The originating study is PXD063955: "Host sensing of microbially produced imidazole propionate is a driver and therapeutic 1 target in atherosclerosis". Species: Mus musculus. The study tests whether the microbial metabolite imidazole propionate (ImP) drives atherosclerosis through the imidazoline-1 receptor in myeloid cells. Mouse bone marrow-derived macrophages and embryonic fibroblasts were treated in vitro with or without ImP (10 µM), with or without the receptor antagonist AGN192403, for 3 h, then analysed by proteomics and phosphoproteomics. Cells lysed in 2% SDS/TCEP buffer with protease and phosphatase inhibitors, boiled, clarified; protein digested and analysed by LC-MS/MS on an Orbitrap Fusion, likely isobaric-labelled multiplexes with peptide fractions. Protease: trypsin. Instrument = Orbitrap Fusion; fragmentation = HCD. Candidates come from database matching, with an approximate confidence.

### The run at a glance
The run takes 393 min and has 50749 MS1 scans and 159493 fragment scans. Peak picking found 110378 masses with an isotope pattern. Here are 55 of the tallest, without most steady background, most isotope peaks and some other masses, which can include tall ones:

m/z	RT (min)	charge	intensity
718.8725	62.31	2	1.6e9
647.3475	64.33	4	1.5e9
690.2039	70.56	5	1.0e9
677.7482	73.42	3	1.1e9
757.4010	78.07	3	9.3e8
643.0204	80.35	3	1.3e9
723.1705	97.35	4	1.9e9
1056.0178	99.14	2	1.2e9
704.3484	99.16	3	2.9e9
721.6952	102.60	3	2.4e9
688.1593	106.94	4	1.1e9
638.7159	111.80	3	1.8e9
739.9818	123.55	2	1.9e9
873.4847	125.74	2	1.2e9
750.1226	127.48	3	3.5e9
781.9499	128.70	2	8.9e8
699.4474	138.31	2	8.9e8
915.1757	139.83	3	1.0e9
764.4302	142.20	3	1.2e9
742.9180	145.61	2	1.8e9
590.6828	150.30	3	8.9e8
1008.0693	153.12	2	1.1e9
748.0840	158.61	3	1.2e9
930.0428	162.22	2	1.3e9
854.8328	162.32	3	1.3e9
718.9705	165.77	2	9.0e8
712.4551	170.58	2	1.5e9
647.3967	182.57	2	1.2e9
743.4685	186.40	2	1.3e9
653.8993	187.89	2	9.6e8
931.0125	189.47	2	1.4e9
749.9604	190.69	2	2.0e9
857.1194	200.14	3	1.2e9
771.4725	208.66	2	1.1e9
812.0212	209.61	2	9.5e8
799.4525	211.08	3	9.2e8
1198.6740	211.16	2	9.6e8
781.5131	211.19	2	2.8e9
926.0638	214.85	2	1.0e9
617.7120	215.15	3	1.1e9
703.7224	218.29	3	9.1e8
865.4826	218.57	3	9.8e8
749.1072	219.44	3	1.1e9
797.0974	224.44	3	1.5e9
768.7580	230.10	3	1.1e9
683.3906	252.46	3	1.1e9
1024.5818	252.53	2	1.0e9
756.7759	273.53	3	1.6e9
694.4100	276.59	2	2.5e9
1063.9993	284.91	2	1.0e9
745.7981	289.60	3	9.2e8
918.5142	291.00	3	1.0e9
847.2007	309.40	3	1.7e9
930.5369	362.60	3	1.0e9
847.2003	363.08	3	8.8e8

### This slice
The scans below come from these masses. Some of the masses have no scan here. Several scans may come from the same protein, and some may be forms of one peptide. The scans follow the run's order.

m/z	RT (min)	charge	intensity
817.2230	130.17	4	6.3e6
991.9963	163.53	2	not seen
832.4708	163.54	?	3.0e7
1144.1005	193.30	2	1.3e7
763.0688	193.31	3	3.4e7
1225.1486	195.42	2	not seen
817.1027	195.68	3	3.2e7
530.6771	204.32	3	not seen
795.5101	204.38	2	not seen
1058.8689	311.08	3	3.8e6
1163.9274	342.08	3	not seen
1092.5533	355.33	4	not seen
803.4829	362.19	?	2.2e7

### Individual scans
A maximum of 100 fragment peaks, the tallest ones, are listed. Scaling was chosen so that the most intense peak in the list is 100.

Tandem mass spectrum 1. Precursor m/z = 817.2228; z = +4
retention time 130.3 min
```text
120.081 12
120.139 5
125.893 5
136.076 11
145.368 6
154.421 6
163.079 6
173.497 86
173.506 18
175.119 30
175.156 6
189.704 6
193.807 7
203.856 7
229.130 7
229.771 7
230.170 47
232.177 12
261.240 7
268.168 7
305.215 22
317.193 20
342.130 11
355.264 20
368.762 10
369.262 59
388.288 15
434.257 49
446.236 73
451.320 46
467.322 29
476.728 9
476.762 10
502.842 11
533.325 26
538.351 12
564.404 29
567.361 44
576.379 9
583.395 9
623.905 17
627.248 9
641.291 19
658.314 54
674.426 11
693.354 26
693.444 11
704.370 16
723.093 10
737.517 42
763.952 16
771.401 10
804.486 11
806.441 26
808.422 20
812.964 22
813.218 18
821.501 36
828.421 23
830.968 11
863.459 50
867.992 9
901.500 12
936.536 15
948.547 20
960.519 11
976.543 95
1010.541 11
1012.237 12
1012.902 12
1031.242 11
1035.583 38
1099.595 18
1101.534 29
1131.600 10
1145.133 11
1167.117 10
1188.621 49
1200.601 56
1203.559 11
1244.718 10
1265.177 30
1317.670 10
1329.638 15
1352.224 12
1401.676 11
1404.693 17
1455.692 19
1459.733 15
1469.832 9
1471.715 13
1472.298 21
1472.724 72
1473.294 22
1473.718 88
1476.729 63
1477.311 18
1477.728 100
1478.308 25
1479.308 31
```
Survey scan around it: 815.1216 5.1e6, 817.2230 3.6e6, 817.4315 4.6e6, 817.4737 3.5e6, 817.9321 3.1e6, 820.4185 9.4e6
Putative peptide: (tmtpro)-K(tmtpro)PVAELTEEEK(tmtpro)YDQELK(tmtpro)
Estimated probability: 0.99
From: Small ribosomal subunit protein uS7m (Mrps7, Q80X85)
Fragment matches:
- b1(2+), 369.262
- y1, 451.320
- b5(2+), 567.361
- b1, 737.517
- y4, 821.501
- y16(2+), 1265.177
- b3(2+), 467.322
- y2, 564.404
- precursor-NH3(4+), 812.964
- tag ion, 305.215
- precursor-NH3(4+) 13C, 813.218
- y6, 1099.595
- b6(2+), 623.905
- y5, 936.536
- b15(3+), 901.500
- y8(2+), 830.968
- y11(2+), 1010.541
- Imm-Y, 136.076
- y3, 693.444
- y4-NH3, 804.486
- b7(2+), 674.426
- b4(2+), 502.842
- b11(3+), 723.093
- y13(2+), 1131.600
- y14(2+), 1167.117
- b10(2+), 867.992
Looks chimeric with: (tmtpro)-EVC(cam)LGIPDEAAR [z=2] - y1 175.119, y3 317.193, y4 446.236, b2 533.325, y6 658.314, b3 693.354, y7 771.401, b4 806.441, y8 828.421, b5 863.459, b6 976.543, y10 1101.534, b8 1188.621, y11 1200.601, b9 1317.670, b11 1459.733

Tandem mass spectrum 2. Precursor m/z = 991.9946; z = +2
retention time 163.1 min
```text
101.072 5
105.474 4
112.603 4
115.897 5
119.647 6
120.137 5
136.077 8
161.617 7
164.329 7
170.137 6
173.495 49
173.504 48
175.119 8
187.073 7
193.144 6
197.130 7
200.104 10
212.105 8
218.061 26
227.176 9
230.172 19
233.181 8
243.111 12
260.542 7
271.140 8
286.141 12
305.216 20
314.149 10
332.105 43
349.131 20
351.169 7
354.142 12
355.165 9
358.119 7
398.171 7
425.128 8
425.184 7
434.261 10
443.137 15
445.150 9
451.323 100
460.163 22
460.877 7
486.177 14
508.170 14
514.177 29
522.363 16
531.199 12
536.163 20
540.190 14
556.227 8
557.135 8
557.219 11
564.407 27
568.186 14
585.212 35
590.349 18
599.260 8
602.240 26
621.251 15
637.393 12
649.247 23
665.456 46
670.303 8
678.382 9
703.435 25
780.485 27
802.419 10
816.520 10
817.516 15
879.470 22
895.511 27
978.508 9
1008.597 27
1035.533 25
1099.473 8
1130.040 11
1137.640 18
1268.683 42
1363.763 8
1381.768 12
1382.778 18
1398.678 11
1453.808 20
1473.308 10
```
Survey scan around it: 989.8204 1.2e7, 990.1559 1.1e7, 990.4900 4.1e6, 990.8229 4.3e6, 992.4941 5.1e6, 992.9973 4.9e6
Putative peptide: C(cam)GNQAAIMELDDTLK(tmtpro)
Estimated probability: 0.99
From: Serine/threonine-protein phosphatase 2A catalytic subunit alpha isoform (Ppp2ca, P63330) (or a close relative)
Fragment matches:
- y1, 451.323
- y3, 665.456
- b3, 332.105
- y8, 1268.683
- b6-NH3, 585.212
- b5-NH3, 514.177
- y4, 780.485
- y6, 1008.597
- y5, 895.511
- y2, 564.407
- b6, 602.240
- b2, 218.061
- b4, 460.163
- tag ion, 305.216
- y9 13C, 1382.778
- y7, 1137.640
- b4-NH3, 443.137
- y9, 1381.768
- int(NQ), 243.111
- b5, 531.199
- int(QA), 200.104
- int(NQA), 314.149
- int(QAA), 271.140
- y9-H2O, 1363.763
- Imm-Q, 101.072

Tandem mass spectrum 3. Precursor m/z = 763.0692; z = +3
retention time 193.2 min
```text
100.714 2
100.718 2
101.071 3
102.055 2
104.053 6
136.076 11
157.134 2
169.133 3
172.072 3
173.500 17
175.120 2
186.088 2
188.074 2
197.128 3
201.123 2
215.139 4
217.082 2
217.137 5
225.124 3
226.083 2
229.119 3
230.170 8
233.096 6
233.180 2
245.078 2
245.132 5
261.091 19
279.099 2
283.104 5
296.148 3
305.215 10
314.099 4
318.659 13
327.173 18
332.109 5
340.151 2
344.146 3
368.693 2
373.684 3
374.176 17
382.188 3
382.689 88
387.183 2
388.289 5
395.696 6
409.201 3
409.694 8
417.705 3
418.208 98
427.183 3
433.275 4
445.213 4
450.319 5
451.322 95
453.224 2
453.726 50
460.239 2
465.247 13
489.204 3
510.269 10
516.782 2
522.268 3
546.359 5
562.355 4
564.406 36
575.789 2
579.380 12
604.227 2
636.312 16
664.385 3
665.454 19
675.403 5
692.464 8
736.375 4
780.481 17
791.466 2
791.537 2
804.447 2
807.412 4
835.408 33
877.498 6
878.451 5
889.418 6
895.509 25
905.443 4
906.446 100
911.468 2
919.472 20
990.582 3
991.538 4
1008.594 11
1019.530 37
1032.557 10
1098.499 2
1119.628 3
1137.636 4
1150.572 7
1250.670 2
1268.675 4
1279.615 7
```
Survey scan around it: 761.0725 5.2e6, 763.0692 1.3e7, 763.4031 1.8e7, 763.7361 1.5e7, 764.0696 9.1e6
Compared with scan 2, the neutral mass is about 304.21 Da heavier. Recurring here: scan 2's y1, y2, y3, y4, y5, y6, y7 and y8. Shifted by that mass: scan 2's b2 to 522.268, b3 to 636.312, b5 to 835.408, b6 to 906.446.
Putative peptide: (tmtpro)-C(cam)GNQAAIMELDDTLK(tmtpro)
Estimated probability: 0.99
From: Serine/threonine-protein phosphatase 2A catalytic subunit alpha isoform (Ppp2ca, P63330) (or a close relative)
Fragment matches:
- b6, 906.446
- y1, 451.322
- b7, 1019.530
- y2, 564.406
- b5, 835.408
- y5, 895.509
- int(ME), 261.091
- y3, 665.454
- int(IME), 374.176
- y4, 780.481
- b3, 636.312
- b1, 465.247
- y6, 1008.594
- tag ion, 305.215
- b9, 1279.615
- b8, 1150.572
- Imm-M, 104.053
- b6-NH3, 889.418
- int(ME-CO), 233.096
- y5-H2O, 877.498
- int(IM-CO), 217.137
- int(IM), 245.132
- a6, 878.451
- int(DDT), 332.109
- y7, 1137.636
- a5, 807.412
- int(DDT-H2O), 314.099
- y8, 1268.675
- int(AIME), 445.213
- int(TL), 215.139
- a7, 991.538
- b2, 522.268
- y6-H2O, 990.582
- Imm-Q, 101.071
- int(GN), 172.072
- int(LDD), 344.146
- int(LD), 229.119
- int(MELD), 489.204
- int(TL-H2O), 197.128
- y7-H2O, 1119.628
- y8-H2O, 1250.670
- int(LD-CO), 201.123
- Imm-E, 102.055
- int(DT), 217.082
Looks chimeric with: (tmtpro)-QLEEDLYDGQVLQK(tmtpro) [z=3] - b2 546.359, y2 579.380, b3 675.403, y3 692.464, y4 791.537, b4 804.447, b5 919.472, b6 1032.557

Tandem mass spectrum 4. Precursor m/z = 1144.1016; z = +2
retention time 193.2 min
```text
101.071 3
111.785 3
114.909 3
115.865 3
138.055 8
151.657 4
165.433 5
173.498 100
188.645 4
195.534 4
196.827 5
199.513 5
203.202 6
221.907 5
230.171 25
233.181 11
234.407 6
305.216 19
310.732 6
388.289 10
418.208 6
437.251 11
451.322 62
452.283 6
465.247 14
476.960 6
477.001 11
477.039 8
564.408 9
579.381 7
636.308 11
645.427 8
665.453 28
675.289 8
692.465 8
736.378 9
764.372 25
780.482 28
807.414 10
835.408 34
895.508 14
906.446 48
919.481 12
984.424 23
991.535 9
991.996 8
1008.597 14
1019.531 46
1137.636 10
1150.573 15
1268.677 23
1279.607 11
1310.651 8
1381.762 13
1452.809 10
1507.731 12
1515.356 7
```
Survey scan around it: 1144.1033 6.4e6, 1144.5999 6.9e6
The same neutral mass as scan 3, at another charge and at about the same time. Recurring here: scan 3's y1, y2, y3, y4, y5, y6, y7 and y8.
Putative peptide: (tmtpro)-C(cam)GNQAAIMELDDTLK(tmtpro)
Estimated probability: 0.99
From: Serine/threonine-protein phosphatase 2A catalytic subunit alpha isoform (Ppp2ca, P63330) (or a close relative)
Fragment matches:
- y1, 451.322
- b6, 906.446
- b7, 1019.531
- b5, 835.408
- y3, 665.453
- y4, 780.482
- b4, 764.372
- y8, 1268.677
- tag ion, 305.216
- b8, 1150.573
- y5, 895.508
- b1, 465.247
- y6, 1008.597
- y9, 1381.762
- b11, 1507.731
- b3, 636.308
- b9, 1279.607
- a1, 437.251
- a5, 807.414
- y7, 1137.636
- y10, 1452.809
- y2, 564.408
- a4, 736.378
- a7, 991.535
- Imm-Q, 101.071

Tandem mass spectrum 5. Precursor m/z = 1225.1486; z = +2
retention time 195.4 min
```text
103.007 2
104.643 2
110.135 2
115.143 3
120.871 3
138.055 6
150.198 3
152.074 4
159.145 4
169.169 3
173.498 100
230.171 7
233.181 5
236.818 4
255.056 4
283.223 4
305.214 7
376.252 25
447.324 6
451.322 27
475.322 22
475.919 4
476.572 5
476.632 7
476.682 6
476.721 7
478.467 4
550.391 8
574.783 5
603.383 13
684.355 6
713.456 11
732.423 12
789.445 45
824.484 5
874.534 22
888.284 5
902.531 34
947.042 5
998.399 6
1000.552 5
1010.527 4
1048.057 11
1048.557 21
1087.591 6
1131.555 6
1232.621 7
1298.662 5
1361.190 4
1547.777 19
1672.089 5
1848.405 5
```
Putative peptide: (tmtpro)-AVQEGIPAFTC(cam)EEYVK(tmtpro)
Estimated probability: 0.99
From: Exosome complex exonuclease RRP44 (Dis3, Q9CSH3)
Fragment matches:
- b5, 789.445
- b6, 902.531
- y1, 451.322
- b1, 376.252
- a6, 874.534
- b2, 475.322
- y10, 1547.777
- b3, 603.383
- b4, 732.423
- y3, 713.456
- y2, 550.391
- tag ion, 305.214
- y7, 1232.621
- a2, 447.324
- y4-H2O, 824.484

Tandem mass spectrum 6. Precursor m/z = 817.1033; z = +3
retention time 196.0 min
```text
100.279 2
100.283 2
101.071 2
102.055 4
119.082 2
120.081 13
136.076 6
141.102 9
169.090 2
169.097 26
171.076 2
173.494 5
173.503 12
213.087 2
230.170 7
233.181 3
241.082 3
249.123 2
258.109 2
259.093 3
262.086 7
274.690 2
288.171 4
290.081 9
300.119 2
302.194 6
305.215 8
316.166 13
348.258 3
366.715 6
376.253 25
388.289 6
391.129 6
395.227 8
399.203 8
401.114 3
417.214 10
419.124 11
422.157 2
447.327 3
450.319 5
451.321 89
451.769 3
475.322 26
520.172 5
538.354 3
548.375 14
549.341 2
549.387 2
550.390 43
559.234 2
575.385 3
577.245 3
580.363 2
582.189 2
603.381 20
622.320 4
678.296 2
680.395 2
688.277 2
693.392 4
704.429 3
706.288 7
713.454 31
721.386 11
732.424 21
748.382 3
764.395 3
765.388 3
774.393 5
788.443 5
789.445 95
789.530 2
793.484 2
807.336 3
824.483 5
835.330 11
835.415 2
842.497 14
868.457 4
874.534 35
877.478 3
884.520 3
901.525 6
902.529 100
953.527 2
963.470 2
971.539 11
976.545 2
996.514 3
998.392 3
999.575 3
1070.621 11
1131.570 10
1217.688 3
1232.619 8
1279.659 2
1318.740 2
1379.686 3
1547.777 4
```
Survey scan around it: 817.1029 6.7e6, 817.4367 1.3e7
Same neutral mass as scan 5, at another charge. Recurring here: scan 5's b4, b5, b6, y1, y2, y3, y7 and y10.
Putative peptide: (tmtpro)-AVQEGIPAFTC(cam)EEYVK(tmtpro)
Estimated probability: 0.99
From: Exosome complex exonuclease RRP44 (Dis3, Q9CSH3)
Fragment matches:
- b6, 902.529
- b5, 789.445
- y1, 451.321
- y2, 550.390
- a6, 874.534
- y3, 713.454
- b2, 475.322
- int(PA), 169.097
- b1, 376.253
- b4, 732.424
- b3, 603.381
- y4, 842.497
- int(PAF), 316.166
- Imm-F, 120.081
- b8, 1070.621
- int(C(cam)EE), 419.124
- y5, 971.539
- int(PAFT), 417.214
- y6, 1131.570
- int(PA-CO), 141.102
- int(C(cam)E), 290.081
- y7, 1232.619
- tag ion, 305.215
- int(TC(cam)), 262.086
- int(PAFTC(cam)E), 706.288
- int(TC(cam)E), 391.129
- Imm-Y, 136.076
- y10(2+), 774.393
- int(TC(cam)EE), 520.172
- y4-H2O, 824.483
- y10, 1547.777
- Imm-E, 102.055
- int(EE-H2O), 241.082
- a2, 447.327
- int(PAFTC(cam)), 577.245
- a4, 704.429
- a1, 348.258
- a3, 575.385
- b7, 999.575
- b9, 1217.688
- y10-H2O(2+), 765.388
- int(C(cam)EE-H2O), 401.114
- y8, 1379.686
- int(EE), 259.093
- b6-H2O, 884.520
- int(QE), 258.109
- int(FT), 249.123
- int(C(cam)EEY), 582.189
- y5-H2O, 953.527
- Imm-Q, 101.071
- b10, 1318.740
- int(EEY), 422.157

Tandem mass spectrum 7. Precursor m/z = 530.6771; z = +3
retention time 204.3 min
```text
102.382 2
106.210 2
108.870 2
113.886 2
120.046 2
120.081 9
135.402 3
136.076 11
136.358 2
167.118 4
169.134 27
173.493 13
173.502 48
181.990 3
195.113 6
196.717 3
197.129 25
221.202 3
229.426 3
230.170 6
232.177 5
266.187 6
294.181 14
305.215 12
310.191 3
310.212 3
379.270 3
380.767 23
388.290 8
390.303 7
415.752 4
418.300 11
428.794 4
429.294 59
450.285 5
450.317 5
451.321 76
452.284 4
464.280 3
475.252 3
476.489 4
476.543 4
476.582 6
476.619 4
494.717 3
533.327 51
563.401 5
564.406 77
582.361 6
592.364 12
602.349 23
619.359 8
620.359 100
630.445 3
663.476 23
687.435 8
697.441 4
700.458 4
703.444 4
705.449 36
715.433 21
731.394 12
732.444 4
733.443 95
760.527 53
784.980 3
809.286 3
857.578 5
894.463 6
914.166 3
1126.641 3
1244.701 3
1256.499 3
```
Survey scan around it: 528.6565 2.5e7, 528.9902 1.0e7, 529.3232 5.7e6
Putative peptide: (tmtpro)-LDSLPPVIK(tmtpro)
Estimated probability: 0.99
From: Nucleoporin Nup37 (Nup37, Q9CWU9)
Fragment matches:
- b3, 620.359
- b4, 733.443
- y2, 564.406
- y1, 451.321
- y5(2+), 429.294
- y4, 760.527
- b2, 533.327
- a4, 705.449
- int(PV-CO), 169.134
- int(PV), 197.129
- y4(2+), 380.767
- y3, 663.476
- b3-H2O, 602.349
- b4-H2O, 715.433
- int(PPV), 294.181
- tag ion, 305.215
- a3, 592.364
- b1, 418.300
- a1, 390.303
- int(PP), 195.113
- y5, 857.578
- int(PP-CO), 167.118
- int(PVI), 310.212

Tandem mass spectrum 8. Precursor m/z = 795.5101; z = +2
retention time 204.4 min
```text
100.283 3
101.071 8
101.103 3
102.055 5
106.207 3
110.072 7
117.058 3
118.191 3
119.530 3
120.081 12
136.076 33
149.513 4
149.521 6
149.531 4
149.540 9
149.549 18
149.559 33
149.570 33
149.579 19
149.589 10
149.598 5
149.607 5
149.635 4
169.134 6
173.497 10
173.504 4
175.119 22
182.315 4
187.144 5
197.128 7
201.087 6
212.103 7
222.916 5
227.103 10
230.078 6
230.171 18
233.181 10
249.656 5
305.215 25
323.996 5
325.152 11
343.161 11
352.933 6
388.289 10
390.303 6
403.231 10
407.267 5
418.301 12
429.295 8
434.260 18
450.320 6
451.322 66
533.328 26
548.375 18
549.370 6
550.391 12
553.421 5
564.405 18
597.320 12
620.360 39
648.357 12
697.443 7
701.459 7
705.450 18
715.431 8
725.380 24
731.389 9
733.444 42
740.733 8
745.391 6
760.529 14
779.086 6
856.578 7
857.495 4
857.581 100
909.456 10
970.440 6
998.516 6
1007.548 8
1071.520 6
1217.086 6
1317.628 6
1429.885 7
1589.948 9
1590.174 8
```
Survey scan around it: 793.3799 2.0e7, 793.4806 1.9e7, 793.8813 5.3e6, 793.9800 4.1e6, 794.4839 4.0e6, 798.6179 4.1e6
Same neutral mass as scan 7, in a different charge state and at about the same time. Recurring here: that scan's b2, b3, b4, y1, y2, y4, y5 and y5(2+).
Putative peptide: (tmtpro)-LDSLPPVIK(tmtpro)
Estimated probability: 0.99
From: Nucleoporin Nup37 (Nup37, Q9CWU9)
Fragment matches:
- y5, 857.581
- y1, 451.322
- b4, 733.444
- b3, 620.360
- b2, 533.328
- tag ion, 305.215
- a4, 705.450
- y2, 564.405
- y4, 760.529
- b1, 418.301
- b4-H2O, 715.431
- y5(2+), 429.295
- a1, 390.303
- int(LPPV), 407.267

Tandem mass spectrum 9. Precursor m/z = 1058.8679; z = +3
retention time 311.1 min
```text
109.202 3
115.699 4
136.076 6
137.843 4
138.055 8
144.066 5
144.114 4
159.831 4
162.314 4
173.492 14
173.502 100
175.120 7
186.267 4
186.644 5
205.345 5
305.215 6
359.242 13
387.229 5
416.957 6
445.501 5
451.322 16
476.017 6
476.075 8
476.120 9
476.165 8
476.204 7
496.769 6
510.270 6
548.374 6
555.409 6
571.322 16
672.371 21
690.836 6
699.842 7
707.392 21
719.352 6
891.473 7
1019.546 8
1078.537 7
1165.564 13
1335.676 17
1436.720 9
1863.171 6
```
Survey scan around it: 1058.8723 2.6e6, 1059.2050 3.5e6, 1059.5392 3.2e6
Putative peptide: (tmtpro)-DLSSPSQYDTGVALTGLSC(cam)FVTPDLAR
Estimated probability: 0.90
From: AP-3 complex subunit delta-1 (Ap3d1, O54774)
Fragment matches:
- y6, 672.371
- b4, 707.392
- y12, 1335.676
- y5, 571.322
- y10, 1165.564
- y3, 359.242
- y13, 1436.720
- b7, 1019.546
- b6, 891.473
- y1, 175.120
- y9, 1078.537
- tag ion, 305.215
- Imm-Y, 136.076

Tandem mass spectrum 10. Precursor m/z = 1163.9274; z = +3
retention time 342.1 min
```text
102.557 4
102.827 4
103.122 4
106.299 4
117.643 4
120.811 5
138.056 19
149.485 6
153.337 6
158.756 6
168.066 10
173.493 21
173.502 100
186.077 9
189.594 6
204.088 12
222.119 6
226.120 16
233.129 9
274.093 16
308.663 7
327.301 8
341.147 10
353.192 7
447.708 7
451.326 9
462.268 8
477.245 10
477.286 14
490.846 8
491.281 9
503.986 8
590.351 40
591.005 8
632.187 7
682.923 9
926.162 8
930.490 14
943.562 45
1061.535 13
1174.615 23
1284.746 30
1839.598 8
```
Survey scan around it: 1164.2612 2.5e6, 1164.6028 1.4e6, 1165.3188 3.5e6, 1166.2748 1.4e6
Putative peptide: (tmtpro)-EGVPGADMLPQPYLDASC(cam)PMLPTALVSLSR
Estimated probability: 0.90
From: Probable E3 ubiquitin-protein ligase IRF2BPL (Irf2bpl, Q8K3X4)
Fragment matches:
- y9, 943.562
- b3, 590.351
- y12, 1284.746
- b9, 1174.615
- int(PGA), 226.120
- b7, 930.490
- b8, 1061.535
- int(PGAD), 341.147
- b2, 491.281
- y4, 462.268

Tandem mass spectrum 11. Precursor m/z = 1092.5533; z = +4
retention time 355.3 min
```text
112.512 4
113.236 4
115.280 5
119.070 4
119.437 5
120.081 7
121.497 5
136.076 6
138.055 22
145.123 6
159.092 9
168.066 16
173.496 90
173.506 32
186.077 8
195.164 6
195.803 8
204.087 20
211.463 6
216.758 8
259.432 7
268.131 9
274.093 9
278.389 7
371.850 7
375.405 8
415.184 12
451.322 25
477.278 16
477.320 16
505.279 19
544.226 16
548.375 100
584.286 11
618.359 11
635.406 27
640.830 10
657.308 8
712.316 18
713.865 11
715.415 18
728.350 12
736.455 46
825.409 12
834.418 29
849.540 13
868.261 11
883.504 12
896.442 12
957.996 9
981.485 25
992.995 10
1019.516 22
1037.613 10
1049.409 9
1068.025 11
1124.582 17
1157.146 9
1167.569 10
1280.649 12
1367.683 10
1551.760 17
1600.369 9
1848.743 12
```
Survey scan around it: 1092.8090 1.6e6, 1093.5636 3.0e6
Putative peptide: (tmtpro)-GEDLDFWLSTT(ph)PPPAAAPIPAPSTEELAASTITSPK(tmtpro)
Estimated probability: 0.60
Competing matches: (tmtpro)-GEDLDFWLST(ph)TPPPAAAPIPAPSTEELAASTITSPK(tmtpro) - 0.20
From: AP-3 complex subunit delta-1 (Ap3d1, O54774), if the peptide is right
Fragment matches, assuming the first:
- y2, 548.375
- y4, 736.455
- b5, 834.418
- y3, 635.406
- y1, 451.322
- b6, 981.485
- int(PPPAAA), 505.279
- b11-H3PO4, 1551.760
- int(PSTEE), 544.226
- y5, 849.540
- b8, 1280.649
- int(PSTE), 415.184
- y7, 1037.613
- b7, 1167.569
- b9, 1367.683
- Imm-W, 159.092
- int(PSTEEL), 657.308
- Imm-F, 120.081

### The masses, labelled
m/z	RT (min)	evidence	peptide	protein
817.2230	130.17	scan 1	(tmtpro)-K(tmtpro)PVAELTEEEK(tmtpro)YDQELK(tmtpro)	Mrps7
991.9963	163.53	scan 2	C(cam)GNQAAIMELDDTLK(tmtpro)	Ppp2ca (or a close relative)
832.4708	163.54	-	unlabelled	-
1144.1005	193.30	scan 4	(tmtpro)-C(cam)GNQAAIMELDDTLK(tmtpro)	Ppp2ca (or a close relative)
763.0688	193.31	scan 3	(tmtpro)-C(cam)GNQAAIMELDDTLK(tmtpro)	Ppp2ca (or a close relative)
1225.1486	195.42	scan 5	(tmtpro)-AVQEGIPAFTC(cam)EEYVK(tmtpro)	Dis3
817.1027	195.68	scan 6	(tmtpro)-AVQEGIPAFTC(cam)EEYVK(tmtpro)	Dis3
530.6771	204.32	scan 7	(tmtpro)-LDSLPPVIK(tmtpro)	Nup37
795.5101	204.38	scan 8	(tmtpro)-LDSLPPVIK(tmtpro)	Nup37
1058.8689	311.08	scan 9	(tmtpro)-DLSSPSQYDTGVALTGLSC(cam)FVTPDLAR	Ap3d1
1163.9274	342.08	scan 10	(tmtpro)-EGVPGADMLPQPYLDASC(cam)PMLPTALVSLSR	Irf2bpl
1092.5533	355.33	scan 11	(tmtpro)-GEDLDFWLSTT(ph)PPPAAAPIPAPSTEELAASTITSPK(tmtpro) (uncertain)	Ap3d1, if the peptide is right
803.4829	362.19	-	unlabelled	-